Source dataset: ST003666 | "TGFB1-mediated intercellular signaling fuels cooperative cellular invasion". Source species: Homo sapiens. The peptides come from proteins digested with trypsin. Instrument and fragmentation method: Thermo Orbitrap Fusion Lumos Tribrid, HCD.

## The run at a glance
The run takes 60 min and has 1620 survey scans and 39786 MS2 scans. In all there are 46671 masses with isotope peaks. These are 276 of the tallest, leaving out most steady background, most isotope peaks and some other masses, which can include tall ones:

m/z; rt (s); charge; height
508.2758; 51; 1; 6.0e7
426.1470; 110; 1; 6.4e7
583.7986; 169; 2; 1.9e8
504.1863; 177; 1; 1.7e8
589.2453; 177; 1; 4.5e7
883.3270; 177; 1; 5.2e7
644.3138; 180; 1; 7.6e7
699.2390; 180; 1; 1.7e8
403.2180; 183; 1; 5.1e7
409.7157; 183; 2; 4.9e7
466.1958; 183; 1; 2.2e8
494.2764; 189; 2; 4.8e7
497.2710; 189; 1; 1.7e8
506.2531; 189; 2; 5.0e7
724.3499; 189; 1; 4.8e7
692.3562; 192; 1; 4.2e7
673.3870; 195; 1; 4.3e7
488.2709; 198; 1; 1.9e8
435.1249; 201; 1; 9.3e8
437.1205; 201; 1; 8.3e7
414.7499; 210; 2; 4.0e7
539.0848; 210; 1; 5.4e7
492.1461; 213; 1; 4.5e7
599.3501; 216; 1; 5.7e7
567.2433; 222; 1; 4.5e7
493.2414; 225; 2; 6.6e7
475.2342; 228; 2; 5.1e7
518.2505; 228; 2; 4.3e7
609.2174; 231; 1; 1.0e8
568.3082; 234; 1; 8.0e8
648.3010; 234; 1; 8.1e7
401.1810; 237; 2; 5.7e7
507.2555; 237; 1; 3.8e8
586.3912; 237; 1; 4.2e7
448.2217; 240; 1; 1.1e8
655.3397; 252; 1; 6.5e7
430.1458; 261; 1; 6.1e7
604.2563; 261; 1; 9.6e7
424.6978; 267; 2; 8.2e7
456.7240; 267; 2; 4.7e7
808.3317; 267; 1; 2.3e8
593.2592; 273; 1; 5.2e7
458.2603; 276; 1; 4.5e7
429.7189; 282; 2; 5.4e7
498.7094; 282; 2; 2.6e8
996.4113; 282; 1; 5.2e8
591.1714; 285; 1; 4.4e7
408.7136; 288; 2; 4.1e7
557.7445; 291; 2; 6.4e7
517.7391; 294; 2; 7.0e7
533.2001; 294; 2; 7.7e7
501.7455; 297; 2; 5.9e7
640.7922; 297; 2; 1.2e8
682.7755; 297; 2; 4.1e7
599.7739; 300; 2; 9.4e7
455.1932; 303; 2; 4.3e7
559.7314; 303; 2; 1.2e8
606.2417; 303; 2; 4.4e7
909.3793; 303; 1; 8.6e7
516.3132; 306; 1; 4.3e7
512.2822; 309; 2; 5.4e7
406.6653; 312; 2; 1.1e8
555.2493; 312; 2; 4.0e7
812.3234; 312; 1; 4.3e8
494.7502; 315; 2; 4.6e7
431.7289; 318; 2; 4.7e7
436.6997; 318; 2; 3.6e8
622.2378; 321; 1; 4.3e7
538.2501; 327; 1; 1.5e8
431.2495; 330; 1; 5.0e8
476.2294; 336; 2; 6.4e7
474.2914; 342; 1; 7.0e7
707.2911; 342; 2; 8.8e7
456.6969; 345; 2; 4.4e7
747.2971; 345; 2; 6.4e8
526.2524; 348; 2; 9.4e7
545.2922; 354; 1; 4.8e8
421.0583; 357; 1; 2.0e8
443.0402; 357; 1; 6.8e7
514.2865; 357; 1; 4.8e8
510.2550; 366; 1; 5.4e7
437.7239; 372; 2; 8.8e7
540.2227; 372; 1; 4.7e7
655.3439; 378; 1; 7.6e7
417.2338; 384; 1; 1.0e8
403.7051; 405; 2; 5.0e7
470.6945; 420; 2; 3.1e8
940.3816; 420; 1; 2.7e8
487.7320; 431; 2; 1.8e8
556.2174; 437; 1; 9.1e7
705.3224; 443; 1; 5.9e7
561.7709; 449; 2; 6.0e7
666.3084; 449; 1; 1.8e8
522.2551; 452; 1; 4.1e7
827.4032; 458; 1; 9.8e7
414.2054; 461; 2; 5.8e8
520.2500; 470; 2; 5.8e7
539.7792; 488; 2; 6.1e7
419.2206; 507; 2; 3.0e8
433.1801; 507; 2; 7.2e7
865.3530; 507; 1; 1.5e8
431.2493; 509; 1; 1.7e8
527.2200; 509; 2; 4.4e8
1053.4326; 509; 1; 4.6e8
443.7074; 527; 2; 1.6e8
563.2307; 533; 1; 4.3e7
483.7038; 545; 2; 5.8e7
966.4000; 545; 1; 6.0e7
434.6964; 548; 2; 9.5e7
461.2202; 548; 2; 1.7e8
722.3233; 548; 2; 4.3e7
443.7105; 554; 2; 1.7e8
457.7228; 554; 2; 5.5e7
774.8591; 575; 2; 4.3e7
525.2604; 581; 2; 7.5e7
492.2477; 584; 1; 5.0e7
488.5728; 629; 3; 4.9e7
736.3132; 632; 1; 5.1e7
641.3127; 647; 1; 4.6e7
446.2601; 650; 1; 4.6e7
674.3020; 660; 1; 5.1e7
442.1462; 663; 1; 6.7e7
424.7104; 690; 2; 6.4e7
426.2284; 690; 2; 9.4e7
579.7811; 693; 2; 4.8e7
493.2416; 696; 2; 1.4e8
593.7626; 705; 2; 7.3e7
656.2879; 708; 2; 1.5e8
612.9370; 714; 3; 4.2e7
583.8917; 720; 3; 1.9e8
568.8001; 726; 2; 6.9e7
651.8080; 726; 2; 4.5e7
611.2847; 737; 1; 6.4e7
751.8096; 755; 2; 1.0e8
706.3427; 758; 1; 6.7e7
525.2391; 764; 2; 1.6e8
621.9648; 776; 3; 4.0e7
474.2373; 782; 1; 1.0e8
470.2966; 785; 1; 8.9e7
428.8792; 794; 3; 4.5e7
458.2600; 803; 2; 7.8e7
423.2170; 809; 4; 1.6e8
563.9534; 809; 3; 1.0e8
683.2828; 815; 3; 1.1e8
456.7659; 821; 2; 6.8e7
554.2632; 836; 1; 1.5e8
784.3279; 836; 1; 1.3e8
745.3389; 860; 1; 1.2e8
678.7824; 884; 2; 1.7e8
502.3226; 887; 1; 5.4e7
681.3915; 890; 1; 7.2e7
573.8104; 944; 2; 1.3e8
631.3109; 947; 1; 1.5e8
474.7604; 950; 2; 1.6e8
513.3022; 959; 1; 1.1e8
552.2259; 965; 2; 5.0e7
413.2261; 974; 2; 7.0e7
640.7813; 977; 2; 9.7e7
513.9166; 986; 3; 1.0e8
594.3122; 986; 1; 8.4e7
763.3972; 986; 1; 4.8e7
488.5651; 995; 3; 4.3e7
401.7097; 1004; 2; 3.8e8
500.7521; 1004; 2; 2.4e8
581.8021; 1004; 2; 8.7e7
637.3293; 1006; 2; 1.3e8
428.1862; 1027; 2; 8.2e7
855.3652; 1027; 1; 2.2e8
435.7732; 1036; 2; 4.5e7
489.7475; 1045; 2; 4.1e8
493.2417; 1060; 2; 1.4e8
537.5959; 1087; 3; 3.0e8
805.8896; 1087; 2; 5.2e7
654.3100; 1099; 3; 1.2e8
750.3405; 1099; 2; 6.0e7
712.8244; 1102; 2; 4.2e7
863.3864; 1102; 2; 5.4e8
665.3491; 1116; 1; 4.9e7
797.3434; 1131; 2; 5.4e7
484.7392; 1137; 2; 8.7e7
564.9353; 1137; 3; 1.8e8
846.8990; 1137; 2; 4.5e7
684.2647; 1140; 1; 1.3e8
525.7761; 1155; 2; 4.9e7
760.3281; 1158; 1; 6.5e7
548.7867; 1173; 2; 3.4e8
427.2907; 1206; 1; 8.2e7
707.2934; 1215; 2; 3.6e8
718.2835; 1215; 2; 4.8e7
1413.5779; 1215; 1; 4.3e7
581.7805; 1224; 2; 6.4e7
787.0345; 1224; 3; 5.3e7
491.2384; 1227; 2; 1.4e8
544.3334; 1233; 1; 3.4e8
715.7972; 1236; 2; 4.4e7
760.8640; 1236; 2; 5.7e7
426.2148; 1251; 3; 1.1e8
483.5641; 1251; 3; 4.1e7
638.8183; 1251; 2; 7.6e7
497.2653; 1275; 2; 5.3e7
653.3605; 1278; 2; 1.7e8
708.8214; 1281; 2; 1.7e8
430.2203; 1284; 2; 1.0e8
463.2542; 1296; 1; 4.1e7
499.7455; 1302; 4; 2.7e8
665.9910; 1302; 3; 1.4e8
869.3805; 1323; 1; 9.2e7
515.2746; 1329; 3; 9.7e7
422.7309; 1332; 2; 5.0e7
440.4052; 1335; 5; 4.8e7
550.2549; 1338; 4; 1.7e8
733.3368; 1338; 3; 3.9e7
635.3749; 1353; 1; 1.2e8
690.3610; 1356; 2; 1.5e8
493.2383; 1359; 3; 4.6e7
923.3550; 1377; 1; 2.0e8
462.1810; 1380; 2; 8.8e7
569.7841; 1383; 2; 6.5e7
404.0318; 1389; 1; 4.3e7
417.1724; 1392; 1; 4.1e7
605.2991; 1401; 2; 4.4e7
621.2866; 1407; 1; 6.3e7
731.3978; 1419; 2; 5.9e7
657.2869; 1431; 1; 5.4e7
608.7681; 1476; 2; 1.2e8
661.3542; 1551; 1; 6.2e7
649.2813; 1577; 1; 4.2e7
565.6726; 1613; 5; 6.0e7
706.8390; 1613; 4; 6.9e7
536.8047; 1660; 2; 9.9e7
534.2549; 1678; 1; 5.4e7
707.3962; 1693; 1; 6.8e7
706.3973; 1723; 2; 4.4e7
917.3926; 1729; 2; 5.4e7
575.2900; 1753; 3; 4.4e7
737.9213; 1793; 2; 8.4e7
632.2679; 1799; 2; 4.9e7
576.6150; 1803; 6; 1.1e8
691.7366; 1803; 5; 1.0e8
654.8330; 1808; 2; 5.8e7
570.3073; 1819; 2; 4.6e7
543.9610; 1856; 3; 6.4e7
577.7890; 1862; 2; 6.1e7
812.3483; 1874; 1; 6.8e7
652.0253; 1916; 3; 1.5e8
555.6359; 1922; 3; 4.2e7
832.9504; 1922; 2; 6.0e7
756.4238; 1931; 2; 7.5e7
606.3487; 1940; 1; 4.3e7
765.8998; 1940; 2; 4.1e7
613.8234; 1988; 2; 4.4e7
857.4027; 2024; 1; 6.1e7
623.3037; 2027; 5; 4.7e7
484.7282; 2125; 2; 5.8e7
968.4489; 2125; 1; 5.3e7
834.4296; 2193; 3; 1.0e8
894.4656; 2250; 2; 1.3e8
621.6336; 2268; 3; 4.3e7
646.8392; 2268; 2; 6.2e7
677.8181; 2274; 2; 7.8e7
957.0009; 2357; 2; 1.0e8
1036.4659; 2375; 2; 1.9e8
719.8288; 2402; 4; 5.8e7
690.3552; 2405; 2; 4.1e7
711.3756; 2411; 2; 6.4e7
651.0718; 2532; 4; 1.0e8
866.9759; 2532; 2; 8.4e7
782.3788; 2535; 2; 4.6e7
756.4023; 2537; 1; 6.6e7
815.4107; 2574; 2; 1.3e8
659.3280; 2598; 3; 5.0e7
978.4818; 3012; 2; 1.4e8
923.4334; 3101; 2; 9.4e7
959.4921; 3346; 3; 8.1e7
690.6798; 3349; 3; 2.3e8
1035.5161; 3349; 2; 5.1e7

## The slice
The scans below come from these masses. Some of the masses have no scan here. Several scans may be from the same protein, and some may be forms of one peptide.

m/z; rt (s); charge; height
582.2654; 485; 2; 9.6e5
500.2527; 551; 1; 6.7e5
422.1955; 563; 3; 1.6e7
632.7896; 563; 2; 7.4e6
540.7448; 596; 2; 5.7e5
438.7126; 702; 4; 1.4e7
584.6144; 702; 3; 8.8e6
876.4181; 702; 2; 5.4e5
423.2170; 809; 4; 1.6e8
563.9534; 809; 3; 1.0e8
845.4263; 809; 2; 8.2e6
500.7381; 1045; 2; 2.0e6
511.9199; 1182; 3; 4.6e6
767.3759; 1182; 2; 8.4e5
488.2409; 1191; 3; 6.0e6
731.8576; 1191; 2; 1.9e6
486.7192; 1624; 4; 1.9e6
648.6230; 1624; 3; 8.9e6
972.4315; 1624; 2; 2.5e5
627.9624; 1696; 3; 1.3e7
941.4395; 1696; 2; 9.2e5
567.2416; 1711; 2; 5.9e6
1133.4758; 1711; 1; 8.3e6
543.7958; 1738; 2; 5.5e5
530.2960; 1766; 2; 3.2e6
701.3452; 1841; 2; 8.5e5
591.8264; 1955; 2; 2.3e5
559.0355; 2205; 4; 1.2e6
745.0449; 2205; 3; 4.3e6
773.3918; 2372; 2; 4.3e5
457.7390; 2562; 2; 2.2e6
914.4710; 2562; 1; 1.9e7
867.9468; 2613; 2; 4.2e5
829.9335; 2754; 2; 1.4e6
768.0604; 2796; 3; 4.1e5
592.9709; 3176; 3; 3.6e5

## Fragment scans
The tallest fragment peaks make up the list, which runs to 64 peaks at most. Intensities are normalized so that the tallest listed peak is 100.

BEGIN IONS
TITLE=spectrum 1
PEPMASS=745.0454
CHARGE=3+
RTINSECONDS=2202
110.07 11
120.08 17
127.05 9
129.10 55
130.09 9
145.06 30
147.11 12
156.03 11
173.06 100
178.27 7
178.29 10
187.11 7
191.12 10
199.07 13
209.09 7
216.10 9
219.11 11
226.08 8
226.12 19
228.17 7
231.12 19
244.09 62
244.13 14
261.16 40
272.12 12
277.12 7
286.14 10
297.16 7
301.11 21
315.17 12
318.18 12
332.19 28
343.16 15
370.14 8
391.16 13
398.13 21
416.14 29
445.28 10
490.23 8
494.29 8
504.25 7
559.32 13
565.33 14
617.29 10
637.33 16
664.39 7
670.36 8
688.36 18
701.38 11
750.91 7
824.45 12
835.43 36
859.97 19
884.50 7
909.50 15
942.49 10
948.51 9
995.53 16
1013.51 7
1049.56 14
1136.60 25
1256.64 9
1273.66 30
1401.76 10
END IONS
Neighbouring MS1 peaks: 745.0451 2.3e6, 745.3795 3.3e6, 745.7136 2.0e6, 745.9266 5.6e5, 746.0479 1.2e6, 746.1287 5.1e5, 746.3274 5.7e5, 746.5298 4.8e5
Fragment assignments: y1 +K 147.11, y2 +N 261.16, y3 +A 332.19, y4 +L 445.28, y5 +N 559.32, y6 +E 688.36, y7 +F 835.43, y8 +I 948.51, y9 +T 1049.56, y10 +S 1136.60, y11 +H 1273.66, y11++ 637.33, y12 +K 1401.76, y12++ 701.38, y13++ +V 750.91, y14++ +F 824.45, y15++ +A 859.97, y16++ +V 909.50, y18++ +GD 995.53, b2 +DG 173.06, b3 +A 244.09, b4 +G 301.11, b5 +D 416.14, y1-H2O 129.10, y1-NH3 130.09, y2-NH3 244.13, y3-NH3 315.17, y6-H2O 670.36, y11-NH3 1256.64, b3-H2O 226.08, b5-H2O 398.13, a2 145.06, a3 216.10, internal AF-CO 191.12, internal AF 219.11, internal VK 228.17, internal GDV 272.12, internal FE 277.12, internal DVA 286.14, internal VAF 318.18, internal AGDV 343.16, internal FEN 391.16, internal IFEN 504.25, immonium H 110.07, immonium F 120.08
Peptide matches:
1. DGAGDVAFVKHSTIFENLANK (99%)

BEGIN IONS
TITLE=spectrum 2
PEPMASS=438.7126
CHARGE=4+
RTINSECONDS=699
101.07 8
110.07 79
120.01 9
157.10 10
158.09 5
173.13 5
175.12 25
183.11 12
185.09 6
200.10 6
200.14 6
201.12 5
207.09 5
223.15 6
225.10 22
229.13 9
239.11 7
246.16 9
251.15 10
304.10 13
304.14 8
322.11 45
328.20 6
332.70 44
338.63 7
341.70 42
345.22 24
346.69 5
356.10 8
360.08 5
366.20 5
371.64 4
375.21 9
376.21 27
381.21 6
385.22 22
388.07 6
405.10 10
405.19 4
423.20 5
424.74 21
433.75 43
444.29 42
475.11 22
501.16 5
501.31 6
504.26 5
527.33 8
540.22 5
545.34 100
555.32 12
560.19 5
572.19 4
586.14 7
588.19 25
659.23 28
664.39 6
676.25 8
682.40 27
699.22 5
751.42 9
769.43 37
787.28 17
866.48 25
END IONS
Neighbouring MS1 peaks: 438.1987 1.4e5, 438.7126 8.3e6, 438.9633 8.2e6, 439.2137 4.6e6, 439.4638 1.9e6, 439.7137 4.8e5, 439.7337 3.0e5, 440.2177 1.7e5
Fragment assignments: y1 +R 175.12, y2 +A 246.16, y3 +V 345.22, y4 +V 444.29, y5 +T 545.34, y6 +H 682.40, y6++ 341.70, y7 +S 769.43, y7++ 385.22, y8 +P 866.48, y8++ 433.75, b3 +DC[+119.0041]H 475.11, b4 +L 588.19, b5 +A 659.23, b6 +Q 787.28, y1-NH3 158.09, y2-NH3 229.13, y3-NH3 328.20, y5-H2O 527.33, y6-H2O 664.39, y6-H2O++ 332.70, y7-H2O 751.42, y7-H2O++ 376.21, y8-H2O++ 424.74, a4 560.19, internal PS-CO 157.10, internal TV-CO 173.13, internal TV-H2O 183.11, internal PS 185.09, internal AQ 200.10, internal TV 201.12, internal SH-H2O 207.09, internal HL-CO 223.15, internal SH 225.10, internal HT 239.11, internal HL 251.15, internal C[+119.0041]H 360.08, internal PSHT 423.20, immonium Q 101.07, immonium H 110.07
Peptide matches:
1. DC[+119.0041]HLAQVPSHTVVAR (85%)

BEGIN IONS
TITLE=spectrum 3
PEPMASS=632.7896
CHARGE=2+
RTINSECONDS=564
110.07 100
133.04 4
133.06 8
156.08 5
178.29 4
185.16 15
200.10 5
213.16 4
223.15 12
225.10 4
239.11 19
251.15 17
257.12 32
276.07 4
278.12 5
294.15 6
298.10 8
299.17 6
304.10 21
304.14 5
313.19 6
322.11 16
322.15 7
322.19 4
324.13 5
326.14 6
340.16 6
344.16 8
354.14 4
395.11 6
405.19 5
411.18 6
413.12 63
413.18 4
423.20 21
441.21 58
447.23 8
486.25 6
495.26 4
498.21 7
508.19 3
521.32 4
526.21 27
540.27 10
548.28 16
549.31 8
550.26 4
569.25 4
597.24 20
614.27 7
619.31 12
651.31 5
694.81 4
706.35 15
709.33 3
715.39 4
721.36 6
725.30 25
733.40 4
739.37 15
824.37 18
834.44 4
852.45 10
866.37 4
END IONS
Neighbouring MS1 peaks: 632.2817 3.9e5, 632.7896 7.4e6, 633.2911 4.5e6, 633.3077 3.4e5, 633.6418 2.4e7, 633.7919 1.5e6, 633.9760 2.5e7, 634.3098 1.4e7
Fragment assignments: y2 +HT 257.12, y3 +S 344.16, y4 +P 441.21, y5 +V 540.27, y7 +AQ 739.37, y8 +L 852.45, y9++ +H 495.26, b2 +DC[+57.0215] 276.07, b3 +H 413.12, b4 +L 526.21, b5 +A 597.24, b6 +Q 725.30, b7 +V 824.37, y2-H2O 239.11, y3-H2O 326.14, y4-H2O 423.20, y6-NH3 651.31, y7-H2O 721.36, y8-H2O 834.44, y9-H2O++ 486.25, b3-H2O 395.11, a4 498.21, a5 569.25, internal AQ 200.10, internal HL-CO 223.15, internal SH 225.10, internal HL 251.15, internal C[+57.0215]H 298.10, internal AQV 299.17, internal PSH-H2O 304.14, internal LAQ 313.19, internal PSH 322.15, internal HLA 322.19, internal C[+57.0215]HL 411.18, immonium H 110.07, immonium C(cam) 133.04
Peptide matches:
1. DC[+57.0215]HLAQVPSHT (99%)

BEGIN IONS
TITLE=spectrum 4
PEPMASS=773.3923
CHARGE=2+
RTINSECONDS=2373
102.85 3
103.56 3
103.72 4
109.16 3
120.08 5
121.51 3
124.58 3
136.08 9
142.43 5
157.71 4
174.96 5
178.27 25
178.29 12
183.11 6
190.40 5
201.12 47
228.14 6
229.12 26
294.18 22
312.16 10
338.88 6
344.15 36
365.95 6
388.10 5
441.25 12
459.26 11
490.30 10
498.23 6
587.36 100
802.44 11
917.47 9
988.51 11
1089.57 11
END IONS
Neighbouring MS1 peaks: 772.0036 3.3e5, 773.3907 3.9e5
Fragment assignments: y2 +FK 294.18, y4 +PV 490.30, y5 +P 587.36, y7 +SQ 802.44, y8 +D 917.47, y9 +A 988.51, b2 +DL 229.12, b3 +D 344.15, a2 201.12, internal PPVF 441.25, immonium F 120.08
Peptide matches:
1. DLDLTADSQPPVFK (99%)

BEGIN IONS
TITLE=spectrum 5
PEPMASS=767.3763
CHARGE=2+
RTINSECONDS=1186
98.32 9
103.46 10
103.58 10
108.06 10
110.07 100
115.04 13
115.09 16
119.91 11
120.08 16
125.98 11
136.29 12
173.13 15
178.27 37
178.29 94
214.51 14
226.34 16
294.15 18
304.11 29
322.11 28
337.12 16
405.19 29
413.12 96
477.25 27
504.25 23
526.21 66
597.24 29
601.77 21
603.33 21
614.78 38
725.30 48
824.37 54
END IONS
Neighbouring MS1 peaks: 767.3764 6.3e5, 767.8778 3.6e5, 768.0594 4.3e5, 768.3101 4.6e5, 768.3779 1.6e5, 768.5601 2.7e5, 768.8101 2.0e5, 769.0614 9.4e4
Compared with scan 3, this peptide measures about 269.17 Da heavier. Shared peaks include that scan's b3, b4, b5, b6 and b7.
Fragment assignments: b3 +DC[+57.0215]H 413.12, b4 +L 526.21, b5 +A 597.24, b6 +Q 725.30, b7 +V 824.37, b11-H2O++ 614.78, immonium H 110.07
Peptide matches:
1. DC[+57.0215]HLAQVPSHTVVA (70%)

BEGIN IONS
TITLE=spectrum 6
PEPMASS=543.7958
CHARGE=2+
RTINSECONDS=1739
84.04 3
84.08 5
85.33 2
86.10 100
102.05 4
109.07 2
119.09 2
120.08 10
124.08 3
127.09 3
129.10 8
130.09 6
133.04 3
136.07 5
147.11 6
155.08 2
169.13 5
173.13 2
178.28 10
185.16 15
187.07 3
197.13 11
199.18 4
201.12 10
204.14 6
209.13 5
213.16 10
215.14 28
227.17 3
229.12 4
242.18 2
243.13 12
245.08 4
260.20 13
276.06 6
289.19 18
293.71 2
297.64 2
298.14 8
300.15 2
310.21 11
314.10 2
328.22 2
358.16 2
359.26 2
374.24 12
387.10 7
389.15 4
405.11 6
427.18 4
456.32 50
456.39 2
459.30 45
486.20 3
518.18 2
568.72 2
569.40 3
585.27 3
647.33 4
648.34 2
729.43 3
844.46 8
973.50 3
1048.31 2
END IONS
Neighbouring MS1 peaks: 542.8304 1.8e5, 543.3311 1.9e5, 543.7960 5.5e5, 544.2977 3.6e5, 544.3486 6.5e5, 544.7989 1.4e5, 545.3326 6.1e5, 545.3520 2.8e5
Fragment assignments: y1 +K 147.11, y2 +L 260.20, y3 +V 359.26, y4 +P 456.32, y5 +I 569.40, y6 +C[+57.0215] 729.43, y7 +D 844.46, y8 +E 973.50, b2 +IE 243.13, b3 +D 358.16, b4 +C[+57.0215] 518.18, y1-H2O 129.10, y1-NH3 130.09, y2-H2O 242.18, a2 215.14, internal PV-CO 169.13, internal VL-CO 185.16, internal PV 197.13, internal VL 213.16, internal ED 245.08, internal DC[+57.0215] 276.06, internal IPV 310.21, internal EDC[+57.0215]-H2O 387.10, internal DC[+57.0215]I 389.15, internal EDC[+57.0215] 405.11, internal DC[+57.0215]IP 486.20, immonium E-H2O 84.04, immonium K-NH3 84.08, immonium L/I 86.10, immonium E 102.05, immonium C(cam) 133.04
Peptide matches:
1. IEDC[+57.0215]IPVLK (99%)

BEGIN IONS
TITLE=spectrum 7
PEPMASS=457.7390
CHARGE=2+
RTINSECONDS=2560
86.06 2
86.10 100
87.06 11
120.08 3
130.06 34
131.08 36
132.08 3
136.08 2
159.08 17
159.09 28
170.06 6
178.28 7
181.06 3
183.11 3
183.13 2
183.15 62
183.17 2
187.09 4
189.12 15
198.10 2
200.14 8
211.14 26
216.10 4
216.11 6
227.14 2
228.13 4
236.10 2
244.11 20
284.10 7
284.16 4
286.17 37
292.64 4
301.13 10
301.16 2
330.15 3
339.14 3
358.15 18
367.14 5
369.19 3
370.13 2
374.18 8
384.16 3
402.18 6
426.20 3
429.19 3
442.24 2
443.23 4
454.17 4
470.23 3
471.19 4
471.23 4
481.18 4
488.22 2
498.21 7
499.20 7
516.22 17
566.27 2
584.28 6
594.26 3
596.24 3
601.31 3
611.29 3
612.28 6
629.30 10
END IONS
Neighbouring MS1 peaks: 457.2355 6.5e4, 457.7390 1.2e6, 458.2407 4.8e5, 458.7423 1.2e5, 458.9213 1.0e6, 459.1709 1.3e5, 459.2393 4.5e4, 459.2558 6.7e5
Fragment assignments: y2 +IG 189.12, y3 +P 286.17, b2 +SA 159.08, b3 +G 216.10, b4 +W 402.18, b5 +N 516.22, b6 +I 629.30, b4-H2O 384.16, b5-H2O 498.21, b5-NH3 499.20, b6-H2O 611.29, b6-NH3 612.28, a2 131.08, a4 374.18, a5 488.22, a6 601.31, internal IP-CO 183.15, internal NI-CO 200.14, internal IP 211.14, internal GW-CO 216.11, internal NI 228.13, internal GW 244.11, internal WN 301.13, internal GWN 358.15, internal AGWN 429.19, internal GWNI 471.23, immonium L/I 86.10, immonium N 87.06, immonium W 159.09
Peptide matches:
1. SAGWNIPIG (99%)

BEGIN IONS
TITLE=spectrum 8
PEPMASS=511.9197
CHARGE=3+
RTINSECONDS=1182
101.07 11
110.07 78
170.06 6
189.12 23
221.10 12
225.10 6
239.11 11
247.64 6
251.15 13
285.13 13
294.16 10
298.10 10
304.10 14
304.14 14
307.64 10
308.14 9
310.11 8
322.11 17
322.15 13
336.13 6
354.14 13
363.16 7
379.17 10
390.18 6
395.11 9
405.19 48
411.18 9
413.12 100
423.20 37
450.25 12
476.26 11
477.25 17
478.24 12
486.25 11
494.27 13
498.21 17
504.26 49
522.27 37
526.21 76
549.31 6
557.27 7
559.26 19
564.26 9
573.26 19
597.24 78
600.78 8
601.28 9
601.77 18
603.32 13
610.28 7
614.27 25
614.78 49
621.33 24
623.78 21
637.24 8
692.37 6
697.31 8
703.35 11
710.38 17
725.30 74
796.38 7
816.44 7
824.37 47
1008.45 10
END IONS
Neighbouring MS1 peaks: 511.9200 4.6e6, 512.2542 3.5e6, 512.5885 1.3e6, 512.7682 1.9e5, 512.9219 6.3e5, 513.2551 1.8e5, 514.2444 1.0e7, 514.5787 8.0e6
Relative to scan 3, the neutral mass is about 269.17 Da heavier. Recurring here: that scan's b3, b4, b5, b6 and b7. Shifted by that mass: scan 3's y4 to 710.38 (y7 here).
Fragment assignments: y2 +VA 189.12, y7 710.38, b3 +DC[+57.0215]H 413.12, b4 +L 526.21, b5 +A 597.24, b6 +Q 725.30, b6++ 363.16, b7 +V 824.37, b9 +PS 1008.45, b10++ +H 573.26, b11++ +T 623.78, y7-H2O 692.37, y12-NH3++ 621.33, b3-H2O 395.11, b10-H2O++ 564.26, b11-H2O++ 614.78, a4 498.21, a6 697.31, a7 796.38, internal HT-H2O 221.10, internal SH 225.10, internal HT 239.11, internal HL 251.15, internal C[+57.0215]H 298.10, internal PSH-H2O 304.14, internal PSH 322.15, internal C[+57.0215]HL 411.18, internal PSHT 423.20, internal HLAQ 450.25, internal PSHTV 522.27, immonium Q 101.07, immonium H 110.07
Peptide matches:
1. DC[+57.0215]HLAQVPSHTVVA (99%)

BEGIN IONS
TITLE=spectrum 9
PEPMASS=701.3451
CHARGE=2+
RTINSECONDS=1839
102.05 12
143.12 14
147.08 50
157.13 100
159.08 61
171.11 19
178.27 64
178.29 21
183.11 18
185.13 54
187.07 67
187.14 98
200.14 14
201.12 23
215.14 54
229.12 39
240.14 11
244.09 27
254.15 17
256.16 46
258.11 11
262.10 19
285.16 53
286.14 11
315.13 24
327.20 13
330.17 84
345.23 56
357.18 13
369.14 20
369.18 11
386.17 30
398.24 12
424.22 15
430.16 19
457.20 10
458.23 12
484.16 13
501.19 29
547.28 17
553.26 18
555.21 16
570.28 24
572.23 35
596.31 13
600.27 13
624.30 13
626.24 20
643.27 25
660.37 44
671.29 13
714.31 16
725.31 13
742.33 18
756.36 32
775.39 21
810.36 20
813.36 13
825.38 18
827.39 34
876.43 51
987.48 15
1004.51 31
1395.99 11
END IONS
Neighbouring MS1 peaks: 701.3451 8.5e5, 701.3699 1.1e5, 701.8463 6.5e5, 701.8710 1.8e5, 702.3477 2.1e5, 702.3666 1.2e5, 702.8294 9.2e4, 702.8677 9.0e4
Fragment assignments: y2 +AG 147.08, y3 +D 262.10, b2 +AI 185.13, b3 +A 256.16, b4 +A 327.20, b6 +NE 570.28, b8 +AD 756.36, b9 +A 827.39, y3-H2O 244.09, y4-H2O 357.18, y5-H2O 458.23, b5-NH3 424.22, b6-NH3 553.26, b7-NH3 624.30, b9-NH3 810.36, a2 157.13, internal ADA 258.11, internal DAV 286.14, internal ANE 315.13, internal TLD 330.17, internal AANE 386.17, internal NEAD 430.16, immonium E 102.05
Peptide matches:
1. AIAANEADAVTLDAG (99%)

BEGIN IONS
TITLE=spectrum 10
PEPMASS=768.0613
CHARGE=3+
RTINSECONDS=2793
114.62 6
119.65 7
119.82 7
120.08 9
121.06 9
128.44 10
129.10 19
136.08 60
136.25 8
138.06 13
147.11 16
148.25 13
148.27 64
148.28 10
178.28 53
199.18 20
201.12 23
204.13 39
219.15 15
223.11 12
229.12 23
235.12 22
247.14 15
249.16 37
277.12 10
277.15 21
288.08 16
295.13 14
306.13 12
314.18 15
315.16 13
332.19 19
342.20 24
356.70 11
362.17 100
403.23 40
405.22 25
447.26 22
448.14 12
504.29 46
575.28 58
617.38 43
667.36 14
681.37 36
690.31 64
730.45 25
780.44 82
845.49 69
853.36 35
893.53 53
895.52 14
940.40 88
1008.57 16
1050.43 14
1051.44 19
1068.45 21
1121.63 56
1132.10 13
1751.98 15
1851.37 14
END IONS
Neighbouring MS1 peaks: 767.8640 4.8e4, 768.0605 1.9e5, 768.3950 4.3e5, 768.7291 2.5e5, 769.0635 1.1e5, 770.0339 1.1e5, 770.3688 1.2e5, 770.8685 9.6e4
Fragment assignments: y1 +K 147.11, y2 +G 204.13, y3 +Q 332.19, y4 +A 403.23, y6 +GD 575.28, y7 +D 690.31, y8 +Y 853.36, y9 +S 940.40, y10 +Q 1068.45, b2 +IY 277.15, b6 681.37, b7 +V 780.44, b8 +L 893.53, b8++ 447.26, b10 +LD 1121.63, y1-H2O 129.10, y3-H2O 314.18, y3-NH3 315.16, y10-NH3 1051.44, a2 249.16, internal LD-CO 201.12, internal LD 229.12, internal PH 235.12, internal DGD 288.08, internal LLD 342.20, internal PHGL 405.22, internal PHGLV 504.29, internal PHGLVL 617.38, immonium Y 136.08
Peptide matches:
1. IYPHGLVLLDLQSYDGDAQGK (99%)

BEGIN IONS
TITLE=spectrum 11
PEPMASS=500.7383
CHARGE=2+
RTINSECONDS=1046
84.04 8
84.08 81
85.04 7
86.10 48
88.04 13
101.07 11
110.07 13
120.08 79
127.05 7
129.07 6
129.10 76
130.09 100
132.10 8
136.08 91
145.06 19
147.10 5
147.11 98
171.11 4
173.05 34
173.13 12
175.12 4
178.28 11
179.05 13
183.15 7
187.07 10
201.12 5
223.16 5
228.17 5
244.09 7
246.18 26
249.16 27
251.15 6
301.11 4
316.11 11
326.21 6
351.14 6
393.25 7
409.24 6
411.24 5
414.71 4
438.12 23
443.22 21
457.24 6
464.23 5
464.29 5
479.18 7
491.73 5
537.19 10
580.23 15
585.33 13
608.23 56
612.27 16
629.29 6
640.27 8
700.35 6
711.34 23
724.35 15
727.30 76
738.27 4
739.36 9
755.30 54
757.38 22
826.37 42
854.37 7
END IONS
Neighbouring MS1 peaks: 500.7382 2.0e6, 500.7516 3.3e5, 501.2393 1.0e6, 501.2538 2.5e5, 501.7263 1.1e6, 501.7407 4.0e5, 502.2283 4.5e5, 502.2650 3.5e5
Against scan 1, this peptide measures about 1232.65 Da lighter. Recurring here: scan 1's b2, b3, b4 and y1.
Fragment assignments: y1 +K 147.11, y2 +V 246.18, y3 +F 393.25, y4 +A 464.29, y7 +GD[+21.9819]V 757.38, y8++ +A 414.71, y9++ +G 443.22, b2 +DG 173.05, b3 +A 244.09, b4 +G 301.11, b5 +D[+21.9819] 438.12, b6 +V 537.19, b7 +A 608.23, b8 +F 755.30, b9 +V 854.37, y1-H2O 129.10, y1-NH3 130.09, y2-H2O 228.17, a1 88.04, a2 145.06, a7 580.23, a8 727.30, a9 826.37, precursor-H2O++ 491.73, internal GA-CO 101.07, internal GA 129.07, internal VA 171.11, immonium K-NH3 84.08, immonium F 120.08
Peptide matches:
1. DGAGDVAFVK with a sodium ion in place of a proton (+21.982 Da); the site is not settled (90%)

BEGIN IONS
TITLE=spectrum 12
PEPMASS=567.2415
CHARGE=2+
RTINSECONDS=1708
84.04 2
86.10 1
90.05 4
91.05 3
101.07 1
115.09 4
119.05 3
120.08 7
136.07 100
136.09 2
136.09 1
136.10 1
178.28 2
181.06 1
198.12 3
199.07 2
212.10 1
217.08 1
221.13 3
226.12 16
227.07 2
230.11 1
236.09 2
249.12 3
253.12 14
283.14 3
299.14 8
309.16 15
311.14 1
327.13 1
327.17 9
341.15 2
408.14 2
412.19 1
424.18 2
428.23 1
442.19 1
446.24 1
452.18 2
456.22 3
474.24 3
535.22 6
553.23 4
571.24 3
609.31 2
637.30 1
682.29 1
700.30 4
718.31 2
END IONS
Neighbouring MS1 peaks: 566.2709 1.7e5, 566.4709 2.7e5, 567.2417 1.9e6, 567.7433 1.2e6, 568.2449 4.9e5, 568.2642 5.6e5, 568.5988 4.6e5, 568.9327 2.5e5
Fragment assignments: y1 +A 90.05, y2 +Y 253.12, b5 571.24, b6 +F 718.31, b2-H2O 227.07, b4-H2O 452.18, b5-H2O 553.23, b6-H2O 700.30, a2 217.08, internal PQ-CO 198.12, internal QT-H2O 212.10, internal TF-CO 221.13, internal PQ 226.12, internal QT 230.11, internal TF 249.12, internal FY-CO 283.14, internal YY-CO 299.14, internal PQT-H2O 309.16, internal FY 311.14, internal YY 327.13, internal PQT 327.17, internal DPQ 341.15, internal TFY 412.19, internal DPQT 442.19, internal PQTF 474.24, internal PQTFY 637.30, immonium E-H2O 84.04, immonium Q 101.07, immonium F 120.08, immonium Y 136.07
Peptide matches:
1. EDPQTFYYA (98%)

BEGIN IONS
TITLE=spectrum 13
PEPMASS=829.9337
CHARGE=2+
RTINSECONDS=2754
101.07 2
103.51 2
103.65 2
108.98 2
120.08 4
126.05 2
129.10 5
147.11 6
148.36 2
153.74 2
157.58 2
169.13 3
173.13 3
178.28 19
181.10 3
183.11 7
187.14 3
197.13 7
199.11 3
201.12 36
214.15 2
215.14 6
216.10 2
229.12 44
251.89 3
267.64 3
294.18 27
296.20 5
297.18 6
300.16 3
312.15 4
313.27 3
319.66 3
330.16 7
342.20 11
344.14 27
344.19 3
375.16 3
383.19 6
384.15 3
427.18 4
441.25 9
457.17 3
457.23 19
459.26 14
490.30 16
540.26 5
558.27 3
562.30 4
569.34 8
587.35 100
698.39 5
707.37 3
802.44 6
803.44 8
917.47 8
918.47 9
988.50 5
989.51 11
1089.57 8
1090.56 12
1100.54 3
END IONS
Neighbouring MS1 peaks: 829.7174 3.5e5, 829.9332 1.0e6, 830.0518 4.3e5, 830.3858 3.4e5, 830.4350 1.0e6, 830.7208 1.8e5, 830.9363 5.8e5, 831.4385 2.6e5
Relative to scan 4, this peptide measures about 113.08 Da heavier. The peaks in common include that scan's y2, y4, y5, y7, y8 and y9. Moved by the same mass: that scan's b2 to 342.20 (b3 here), b3 to 457.23 (b4 here).
Fragment assignments: y1 +K 147.11, y2 +F 294.18, y4 +PV 490.30, y5 +P 587.35, y7 +SQ 802.44, y8 +D 917.47, y9 +A 988.50, b2 +LD 229.12, b3 +L 342.20, b4 +D 457.23, y1-H2O 129.10, a2 201.12, internal PV-CO 169.13, internal LT-CO 187.14, internal PV 197.13, internal LT 215.14, internal SQ 216.10, internal DLT-H2O 312.15, internal DLT 330.16, internal DLD 344.14, internal PVF 344.19, internal PPVF 441.25, immonium Q 101.07, immonium F 120.08, y8 13C 918.47
Peptide matches:
1. LDLDLTADSQPPVFK (99%)

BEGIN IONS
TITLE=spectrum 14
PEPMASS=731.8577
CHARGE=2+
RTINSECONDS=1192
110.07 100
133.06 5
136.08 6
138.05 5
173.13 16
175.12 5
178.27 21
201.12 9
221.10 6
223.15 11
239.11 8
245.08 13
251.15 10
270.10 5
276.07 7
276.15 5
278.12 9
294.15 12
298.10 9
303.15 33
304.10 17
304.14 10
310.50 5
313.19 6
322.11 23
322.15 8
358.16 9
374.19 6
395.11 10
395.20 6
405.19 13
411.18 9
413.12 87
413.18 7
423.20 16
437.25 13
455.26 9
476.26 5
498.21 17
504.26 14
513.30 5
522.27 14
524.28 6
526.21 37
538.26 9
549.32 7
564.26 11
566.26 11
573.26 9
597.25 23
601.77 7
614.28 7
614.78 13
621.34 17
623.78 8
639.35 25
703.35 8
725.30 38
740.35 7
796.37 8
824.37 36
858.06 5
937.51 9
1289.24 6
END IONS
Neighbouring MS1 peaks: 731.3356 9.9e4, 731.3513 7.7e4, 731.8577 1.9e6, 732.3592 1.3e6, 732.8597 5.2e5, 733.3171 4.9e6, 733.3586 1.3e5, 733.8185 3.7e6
Against scan 8, this peptide measures about 71.04 Da lighter. Recurring here: scan 8's b3, b4, b5, b6, b7, b10++ and b11++. Moved by the same mass: that scan's y7 to 639.35 (y6 here).
Fragment assignments: y4 455.26, y6 +PS 639.35, y9 +AQV 937.51, b2 +DC[+57.0215] 276.07, b3 +H 413.12, b4 +L 526.21, b5 +A 597.25, b6 +Q 725.30, b7 +V 824.37, b10++ +PSH 573.26, b11++ +T 623.78, y4-H2O 437.25, y5-H2O 524.28, y6-H2O 621.34, b3-H2O 395.11, b10-H2O++ 564.26, b11-H2O++ 614.78, a4 498.21, a7 796.37, internal TV-CO 173.13, internal TV 201.12, internal HT-H2O 221.10, internal HL-CO 223.15, internal HT 239.11, internal HL 251.15, internal C[+57.0215]H 298.10, internal PSH-H2O 304.14, internal LAQ 313.19, internal PSH 322.15, internal C[+57.0215]HL 411.18, internal PSHT 423.20, internal PSHTV 522.27, immonium H 110.07
Peptide matches:
1. DC[+57.0215]HLAQVPSHTVV (99%)

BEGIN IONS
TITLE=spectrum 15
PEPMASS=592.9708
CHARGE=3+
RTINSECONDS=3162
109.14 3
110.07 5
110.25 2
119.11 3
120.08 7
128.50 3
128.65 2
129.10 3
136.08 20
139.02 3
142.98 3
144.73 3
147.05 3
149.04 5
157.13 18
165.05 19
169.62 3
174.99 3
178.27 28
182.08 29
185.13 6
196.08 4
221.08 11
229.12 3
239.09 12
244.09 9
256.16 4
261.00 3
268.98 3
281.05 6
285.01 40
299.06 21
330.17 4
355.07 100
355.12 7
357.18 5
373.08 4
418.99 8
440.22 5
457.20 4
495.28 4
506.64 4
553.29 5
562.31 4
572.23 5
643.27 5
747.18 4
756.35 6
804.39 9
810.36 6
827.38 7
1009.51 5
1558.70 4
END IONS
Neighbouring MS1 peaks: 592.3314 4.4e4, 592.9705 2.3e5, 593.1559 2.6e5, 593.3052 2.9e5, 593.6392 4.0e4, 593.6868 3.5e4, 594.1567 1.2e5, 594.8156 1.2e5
Against scan 9, this peptide measures about 375.21 Da heavier. Shared peaks include scan 9's b2, b3, b8 and b9.
Fragment assignments: y1 +Y 182.08, b2 +AI 185.13, b3 +A 256.16, b8 756.35, b9 +A 827.38, b9-NH3 810.36, a2 157.13, internal DAG 244.09, internal TLD 330.17, internal ADAV 357.18, immonium Y 136.08
Peptide matches:
1. AIAANEADAVTLDAGLVY (90%)

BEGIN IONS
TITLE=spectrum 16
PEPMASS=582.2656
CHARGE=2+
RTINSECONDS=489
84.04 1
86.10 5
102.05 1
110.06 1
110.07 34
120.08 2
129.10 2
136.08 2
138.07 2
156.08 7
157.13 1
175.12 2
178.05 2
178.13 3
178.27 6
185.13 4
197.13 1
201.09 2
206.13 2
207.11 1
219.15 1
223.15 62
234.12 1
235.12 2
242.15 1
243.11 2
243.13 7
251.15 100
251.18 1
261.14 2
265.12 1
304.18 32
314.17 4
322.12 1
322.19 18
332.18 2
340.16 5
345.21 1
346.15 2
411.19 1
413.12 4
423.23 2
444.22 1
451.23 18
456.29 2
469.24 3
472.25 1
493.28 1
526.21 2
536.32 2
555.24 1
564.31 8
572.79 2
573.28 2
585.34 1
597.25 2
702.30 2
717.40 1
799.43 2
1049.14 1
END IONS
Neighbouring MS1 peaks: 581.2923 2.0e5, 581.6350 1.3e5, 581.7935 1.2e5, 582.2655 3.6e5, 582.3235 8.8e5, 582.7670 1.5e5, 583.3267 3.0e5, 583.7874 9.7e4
Compared with scan 3, this peptide measures about 101.05 Da lighter. The peaks in common include scan 3's b3, b4 and b5. Moved by the same mass: scan 3's y2 to 156.08 (y1 here), y3 to 243.11 (y2 here), y4 to 340.16 (y3 here).
Fragment assignments: y1 +H 156.08, y2 +S 243.11, y3 +P 340.16, b3 +DC[+57.0215]H 413.12, b4 +L 526.21, b5 +A 597.25, y1-H2O 138.07, immonium Q-NH3 84.04, immonium L/I 86.10, immonium H 110.07
Peptide matches:
1. DC[+57.0215]HLAQVPSH (75%)

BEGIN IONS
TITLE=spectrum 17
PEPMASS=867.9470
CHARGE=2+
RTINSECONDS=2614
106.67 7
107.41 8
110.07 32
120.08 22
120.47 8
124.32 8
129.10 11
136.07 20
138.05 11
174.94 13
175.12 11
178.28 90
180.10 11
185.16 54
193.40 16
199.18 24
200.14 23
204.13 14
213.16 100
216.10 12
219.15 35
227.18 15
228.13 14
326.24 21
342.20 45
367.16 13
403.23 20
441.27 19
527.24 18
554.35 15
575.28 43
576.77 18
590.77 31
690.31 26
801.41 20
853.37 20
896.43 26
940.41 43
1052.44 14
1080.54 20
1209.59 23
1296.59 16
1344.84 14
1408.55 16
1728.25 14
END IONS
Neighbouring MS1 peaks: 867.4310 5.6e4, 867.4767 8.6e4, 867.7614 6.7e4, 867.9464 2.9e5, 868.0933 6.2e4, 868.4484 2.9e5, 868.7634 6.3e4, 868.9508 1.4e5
Compared with scan 10, this peptide measures about 567.28 Da lighter. Shared peaks include scan 10's y2, y4, y6, y7, y8 and y9. Moved by the same mass: that scan's b7 to 213.16 (b2 here), b8 to 326.24 (b3 here), b10 to 554.35 (b5 here).
Fragment assignments: y2 +GK 204.13, y4 +AQ 403.23, y6 +GD 575.28, y7 +D 690.31, y8 +Y 853.37, y9 +S 940.41, y12 +DLQ 1296.59, b2 +LV 213.16, b3 +L 326.24, b5 +LD 554.35, y1-H2O 129.10, a2 185.16, internal LLD 342.20, immonium Y 136.07
Peptide matches:
1. LVLLDLQSYDGDAQGK (99%)

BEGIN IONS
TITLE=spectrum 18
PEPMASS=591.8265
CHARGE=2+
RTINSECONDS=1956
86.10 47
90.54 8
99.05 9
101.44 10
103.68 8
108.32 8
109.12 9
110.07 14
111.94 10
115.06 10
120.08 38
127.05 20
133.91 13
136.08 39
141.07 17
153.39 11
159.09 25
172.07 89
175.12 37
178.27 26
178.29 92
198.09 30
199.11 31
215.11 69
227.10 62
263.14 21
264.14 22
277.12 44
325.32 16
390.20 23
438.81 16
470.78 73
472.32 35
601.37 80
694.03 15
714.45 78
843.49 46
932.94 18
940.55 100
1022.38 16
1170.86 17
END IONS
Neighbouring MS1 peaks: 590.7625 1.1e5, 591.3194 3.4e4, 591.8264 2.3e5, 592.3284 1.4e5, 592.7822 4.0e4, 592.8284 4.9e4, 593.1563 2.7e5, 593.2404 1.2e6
Fragment assignments: y1 +R 175.12, y4 +LAL 472.32, y5 +E 601.37, y6 +I 714.45, y7 +E 843.49, y8 +P 940.55, y8++ 470.78, b3 +GGG 172.07, internal PE-CO 199.11, internal PE 227.10, immonium L/I 86.10
Peptide matches:
1. GGGAPEIELALR (99%)

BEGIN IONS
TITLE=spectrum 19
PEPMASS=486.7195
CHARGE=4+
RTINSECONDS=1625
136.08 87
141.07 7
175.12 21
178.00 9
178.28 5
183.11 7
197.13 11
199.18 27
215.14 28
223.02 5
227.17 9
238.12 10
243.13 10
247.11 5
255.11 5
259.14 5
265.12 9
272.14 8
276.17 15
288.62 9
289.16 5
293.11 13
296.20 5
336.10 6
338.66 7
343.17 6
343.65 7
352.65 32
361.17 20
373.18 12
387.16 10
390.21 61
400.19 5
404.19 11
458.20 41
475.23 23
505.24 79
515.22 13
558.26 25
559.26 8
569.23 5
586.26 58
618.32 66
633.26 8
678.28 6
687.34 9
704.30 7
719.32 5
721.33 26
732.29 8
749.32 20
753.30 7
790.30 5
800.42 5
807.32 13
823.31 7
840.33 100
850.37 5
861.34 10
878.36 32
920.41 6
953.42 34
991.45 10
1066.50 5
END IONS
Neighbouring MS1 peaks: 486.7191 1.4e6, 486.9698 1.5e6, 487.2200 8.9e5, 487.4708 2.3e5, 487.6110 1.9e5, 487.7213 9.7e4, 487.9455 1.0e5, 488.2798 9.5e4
Fragment assignments: y1 +R 175.12, y2 +T 276.17, y3 +N 390.21, y4 +D 505.24, y5 +L 618.32, y6 +C[+119.0041] 840.33, y7 +L 953.42, y8 +L 1066.50, b3 +ADR 343.17, b4 +D 458.20, b5 +Q 586.26, b6 +Y 749.32, b7 +E 878.36, b8 +L 991.45, y2-NH3 259.14, y3-NH3 373.18, y6-NH3 823.31, b5-NH3 569.23, b6-NH3 732.29, b7-NH3 861.34, a5 558.26, a6 721.33, a7 850.37, internal LL-CO 199.18, internal EL-CO 215.14, internal LL 227.17, internal EL 243.13, internal YE-CO 265.12, internal DR 272.14, internal YE 293.11, internal LC[+119.0041] 336.10, internal DRD 387.16, internal RDQ 400.19, internal DRDQ 515.22, immonium Y 136.08
Peptide matches:
1. ADRDQYELLC[+119.0041]LDNTR (85%)

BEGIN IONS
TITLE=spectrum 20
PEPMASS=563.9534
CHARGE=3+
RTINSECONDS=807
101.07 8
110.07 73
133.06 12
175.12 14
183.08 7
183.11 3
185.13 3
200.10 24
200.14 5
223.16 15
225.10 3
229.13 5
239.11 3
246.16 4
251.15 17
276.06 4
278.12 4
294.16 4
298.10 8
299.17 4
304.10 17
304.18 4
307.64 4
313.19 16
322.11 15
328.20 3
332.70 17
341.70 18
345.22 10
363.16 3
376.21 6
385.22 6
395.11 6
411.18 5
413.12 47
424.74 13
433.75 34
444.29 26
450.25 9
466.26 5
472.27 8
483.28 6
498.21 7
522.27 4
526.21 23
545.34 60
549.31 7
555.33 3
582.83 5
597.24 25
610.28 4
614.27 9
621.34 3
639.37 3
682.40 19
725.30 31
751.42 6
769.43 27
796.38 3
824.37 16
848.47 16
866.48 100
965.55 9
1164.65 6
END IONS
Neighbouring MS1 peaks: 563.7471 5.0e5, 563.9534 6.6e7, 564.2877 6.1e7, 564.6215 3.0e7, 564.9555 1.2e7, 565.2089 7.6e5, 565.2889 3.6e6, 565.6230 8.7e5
Against scan 2, this peptide measures about 61.98 Da lighter. Shared peaks include that scan's y4, y5, y6, y6++, y7, y7++, y8 and y8++. Moved by the same mass: that scan's b3 to 413.12, b4 to 526.21, b5 to 597.24, b6 to 725.30.
Fragment assignments: y1 +R 175.12, y2 +A 246.16, y3 +V 345.22, y4 +V 444.29, y5 +T 545.34, y6 +H 682.40, y6++ 341.70, y7 +S 769.43, y7++ 385.22, y8 +P 866.48, y8++ 433.75, y9 +V 965.55, y9++ 483.28, y11 +AQ 1164.65, y11++ 582.83, y12++ +L 639.37, y13+++ +H 472.27, b2 +DC[+57.0215] 276.06, b3 +H 413.12, b4 +L 526.21, b5 +A 597.24, b6 +Q 725.30, b6++ 363.16, b7 +V 824.37, y2-NH3 229.13, y3-NH3 328.20, y6-H2O++ 332.70, y7-H2O 751.42, y7-H2O++ 376.21, y8-H2O 848.47, y8-H2O++ 424.74, b3-H2O 395.11, a4 498.21, a7 796.38, internal LA 185.13, internal AQ 200.10, internal HL-CO 223.16, internal SH 225.10, internal HT 239.11, internal HL 251.15, internal C[+57.0215]H 298.10, internal AQV 299.17, internal LAQ 313.19, internal C[+57.0215]HL 411.18, internal HLAQ 450.25, internal PSHTV 522.27, internal PSHTVV 621.34, immonium Q 101.07, immonium H 110.07
Peptide matches:
1. DC[+57.0215]HLAQVPSHTVVAR (99%)

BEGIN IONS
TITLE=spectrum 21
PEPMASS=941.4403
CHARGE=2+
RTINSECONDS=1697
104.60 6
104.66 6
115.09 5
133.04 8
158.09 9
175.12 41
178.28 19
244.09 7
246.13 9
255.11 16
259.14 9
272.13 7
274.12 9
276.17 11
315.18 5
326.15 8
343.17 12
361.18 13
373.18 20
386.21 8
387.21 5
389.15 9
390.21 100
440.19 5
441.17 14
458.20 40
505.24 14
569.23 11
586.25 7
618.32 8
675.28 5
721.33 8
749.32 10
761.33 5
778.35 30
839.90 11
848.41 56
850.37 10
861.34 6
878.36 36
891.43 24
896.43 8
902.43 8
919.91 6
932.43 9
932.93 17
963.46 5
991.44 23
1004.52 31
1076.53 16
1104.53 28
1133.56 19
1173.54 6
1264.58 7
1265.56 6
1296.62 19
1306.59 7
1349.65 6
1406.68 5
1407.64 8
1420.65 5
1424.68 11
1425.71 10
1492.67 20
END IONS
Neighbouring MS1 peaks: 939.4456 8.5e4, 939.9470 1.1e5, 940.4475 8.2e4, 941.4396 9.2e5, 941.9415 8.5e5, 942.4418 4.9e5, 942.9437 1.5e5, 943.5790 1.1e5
Compared with scan 19, this peptide measures about 61.98 Da lighter. Shared peaks include scan 19's b6, b7, b8, y1, y2, y3, y4 and y5. Moved by the same mass: that scan's y6 to 778.35, y7 to 891.43, y8 to 1004.52.
Fragment assignments: y1 +R 175.12, y2 +T 276.17, y3 +N 390.21, y4 +D 505.24, y5 +L 618.32, y6 +C[+57.0215] 778.35, y7 +L 891.43, y8 +L 1004.52, y9 +E 1133.56, y10 +Y 1296.62, y11 +Q 1424.68, y13++ +RD 848.41, b3 +ADR 343.17, b4 +D 458.20, b6 +QY 749.32, b7 +E 878.36, b8 +L 991.44, b9 +L 1104.53, b12 +C[+57.0215]LD 1492.67, y1-NH3 158.09, y2-NH3 259.14, y3-NH3 373.18, y11-H2O 1406.68, y11-NH3 1407.64, y13-NH3++ 839.90, b3-NH3 326.15, b4-H2O 440.19, b4-NH3 441.17, b5-NH3 569.23, b7-NH3 861.34, a3 315.18, a7 850.37, a9 1076.53, precursor-H2O++ 932.43, precursor-NH3++ 932.93, internal DQ 244.09, internal LC[+57.0215]-CO 246.13, internal DR 272.13, internal LC[+57.0215] 274.12, internal LLC[+57.0215] 387.21, internal C[+57.0215]LD 389.15, immonium C(cam) 133.04
Peptide matches:
1. ADRDQYELLC[+57.0215]LDNTR (99%)

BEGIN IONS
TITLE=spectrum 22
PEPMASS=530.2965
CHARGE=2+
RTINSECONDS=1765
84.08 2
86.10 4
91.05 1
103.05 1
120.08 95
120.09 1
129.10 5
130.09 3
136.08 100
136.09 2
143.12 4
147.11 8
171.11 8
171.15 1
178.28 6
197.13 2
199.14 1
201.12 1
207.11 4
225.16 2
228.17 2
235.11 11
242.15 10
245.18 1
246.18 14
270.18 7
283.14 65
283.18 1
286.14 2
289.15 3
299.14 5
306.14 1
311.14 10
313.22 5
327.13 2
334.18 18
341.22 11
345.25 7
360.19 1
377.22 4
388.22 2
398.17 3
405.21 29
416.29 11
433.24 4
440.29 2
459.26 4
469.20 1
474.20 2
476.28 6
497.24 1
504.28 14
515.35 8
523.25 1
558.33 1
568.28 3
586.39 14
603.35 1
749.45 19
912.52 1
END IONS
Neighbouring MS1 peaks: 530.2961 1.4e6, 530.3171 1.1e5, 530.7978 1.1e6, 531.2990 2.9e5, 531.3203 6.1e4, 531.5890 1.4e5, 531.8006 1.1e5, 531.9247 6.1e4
Fragment assignments: y1 +K 147.11, y2 +V 246.18, y3 +V 345.25, y4 +A 416.29, y5 +V 515.35, y6 +A 586.39, y7 +Y 749.45, y8 +Y 912.52, b2 +FY 311.14, b3 +Y 474.20, y1-H2O 129.10, y1-NH3 130.09, y2-H2O 228.17, a2 283.14, internal AV-CO 143.12, internal AV 171.11, internal VV-CO 171.15, internal VV 199.14, internal YA-CO 207.11, internal YA 235.11, internal AVA 242.15, internal VAV 270.18, internal YY-CO 299.14, internal YY 327.13, internal YAV 334.18, internal AVAV 341.22, internal YYA 398.17, internal YAVA 405.21, internal YYAV 497.24, immonium K-NH3 84.08, immonium F 120.08, immonium Y 136.08
Peptide matches:
1. FYYAVAVVK (99%)

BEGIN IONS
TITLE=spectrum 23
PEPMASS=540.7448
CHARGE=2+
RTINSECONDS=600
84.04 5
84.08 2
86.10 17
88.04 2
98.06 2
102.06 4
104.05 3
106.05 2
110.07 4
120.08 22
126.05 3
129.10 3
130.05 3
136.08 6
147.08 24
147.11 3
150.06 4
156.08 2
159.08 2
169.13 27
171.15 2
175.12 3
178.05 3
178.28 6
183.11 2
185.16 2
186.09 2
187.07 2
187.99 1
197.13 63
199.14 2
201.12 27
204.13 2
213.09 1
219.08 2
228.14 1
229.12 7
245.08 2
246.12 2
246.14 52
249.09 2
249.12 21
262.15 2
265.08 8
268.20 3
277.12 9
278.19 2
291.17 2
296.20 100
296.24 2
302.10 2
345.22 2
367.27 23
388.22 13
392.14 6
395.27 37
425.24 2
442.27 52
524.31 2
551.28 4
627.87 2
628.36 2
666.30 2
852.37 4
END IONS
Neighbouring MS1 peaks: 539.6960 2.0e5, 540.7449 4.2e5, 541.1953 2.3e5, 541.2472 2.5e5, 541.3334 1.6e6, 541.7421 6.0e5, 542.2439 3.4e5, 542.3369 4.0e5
Fragment assignments: y1 +K 147.11, y2 +G 204.13, y3 +S 291.17, y4 +P 388.22, y5 +Y 551.28, y6 +D 666.30, y8 +GE 852.37, b2 +DL 229.12, y1-H2O 129.10, a1 88.04, a2 201.12, immonium E-H2O 84.04, immonium K-NH3 84.08, immonium L/I 86.10, immonium E 102.06, immonium Y 136.08
Peptide matches:
1. DLGEDYPSGK (90%)

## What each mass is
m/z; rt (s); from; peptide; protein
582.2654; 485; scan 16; DC[+57.0215]HLAQVPSH (uncertain); TF, if the peptide is right
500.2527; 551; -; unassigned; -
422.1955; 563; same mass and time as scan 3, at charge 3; DC[+57.0215]HLAQVPSHT; TF
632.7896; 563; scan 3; DC[+57.0215]HLAQVPSHT; TF
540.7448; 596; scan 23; DLGEDYPSGK; DHX15
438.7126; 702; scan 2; DC[+119.0041]HLAQVPSHTVVAR; TF
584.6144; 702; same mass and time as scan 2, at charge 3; DC[+119.0041]HLAQVPSHTVVAR; TF
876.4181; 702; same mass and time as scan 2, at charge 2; DC[+119.0041]HLAQVPSHTVVAR; TF
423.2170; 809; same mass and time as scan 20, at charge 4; DC[+57.0215]HLAQVPSHTVVAR; TF
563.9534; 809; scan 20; DC[+57.0215]HLAQVPSHTVVAR; TF
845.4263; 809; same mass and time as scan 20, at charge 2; DC[+57.0215]HLAQVPSHTVVAR; TF
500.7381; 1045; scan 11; DGAGDVAFVK plus a sodium ion in place of a proton (+21.982 Da), site not determined; TF
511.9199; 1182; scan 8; DC[+57.0215]HLAQVPSHTVVA; TF
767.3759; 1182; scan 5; DC[+57.0215]HLAQVPSHTVVA (uncertain); TF, if the peptide is right
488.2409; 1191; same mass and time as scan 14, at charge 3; DC[+57.0215]HLAQVPSHTVV; TF
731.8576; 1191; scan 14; DC[+57.0215]HLAQVPSHTVV; TF
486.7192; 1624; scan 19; ADRDQYELLC[+119.0041]LDNTR; TF
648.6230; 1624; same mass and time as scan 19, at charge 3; ADRDQYELLC[+119.0041]LDNTR; TF
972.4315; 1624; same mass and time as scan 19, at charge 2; ADRDQYELLC[+119.0041]LDNTR; TF
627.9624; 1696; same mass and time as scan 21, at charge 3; ADRDQYELLC[+57.0215]LDNTR; TF
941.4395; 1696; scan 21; ADRDQYELLC[+57.0215]LDNTR; TF
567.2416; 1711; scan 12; EDPQTFYYA; TF
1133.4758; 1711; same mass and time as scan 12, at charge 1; EDPQTFYYA; TF
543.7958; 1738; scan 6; IEDC[+57.0215]IPVLK; SMS
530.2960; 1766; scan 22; FYYAVAVVK; TF
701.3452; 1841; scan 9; AIAANEADAVTLDAG; TF
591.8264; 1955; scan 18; GGGAPEIELALR; CCT4
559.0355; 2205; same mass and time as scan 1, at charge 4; DGAGDVAFVKHSTIFENLANK; TF
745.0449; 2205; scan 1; DGAGDVAFVKHSTIFENLANK; TF
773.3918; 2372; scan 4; DLDLTADSQPPVFK; TRIM28
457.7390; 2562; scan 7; SAGWNIPIG; TF
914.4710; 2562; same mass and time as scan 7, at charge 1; SAGWNIPIG; TF
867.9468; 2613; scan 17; LVLLDLQSYDGDAQGK; SMS
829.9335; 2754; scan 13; LDLDLTADSQPPVFK; TRIM28
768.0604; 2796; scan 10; IYPHGLVLLDLQSYDGDAQGK; SMS
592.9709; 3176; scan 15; AIAANEADAVTLDAGLVY; TF

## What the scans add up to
- Scans 1, 2, 3, 7, 8, 9, 11, 12, 14, 15, 19, 20, 21 and 22: 12 peptides of Serotransferrin (TF, P02787). These scans cover residues 70-87, 108-121, 144-152, 216-251 and 259-273 of its 698 residues. Scans 5 and 16 may belong here too.
- Scans 4 and 13: 2 peptides of Transcription intermediary factor 1-beta (TRIM28, Q13263). These scans cover residues 493-507 of its 835 residues.
- Scans 6, 10 and 17: 3 peptides of Spermine synthase (SMS, P52788). These scans cover residues 63-83 and 253-261 of its 366 residues.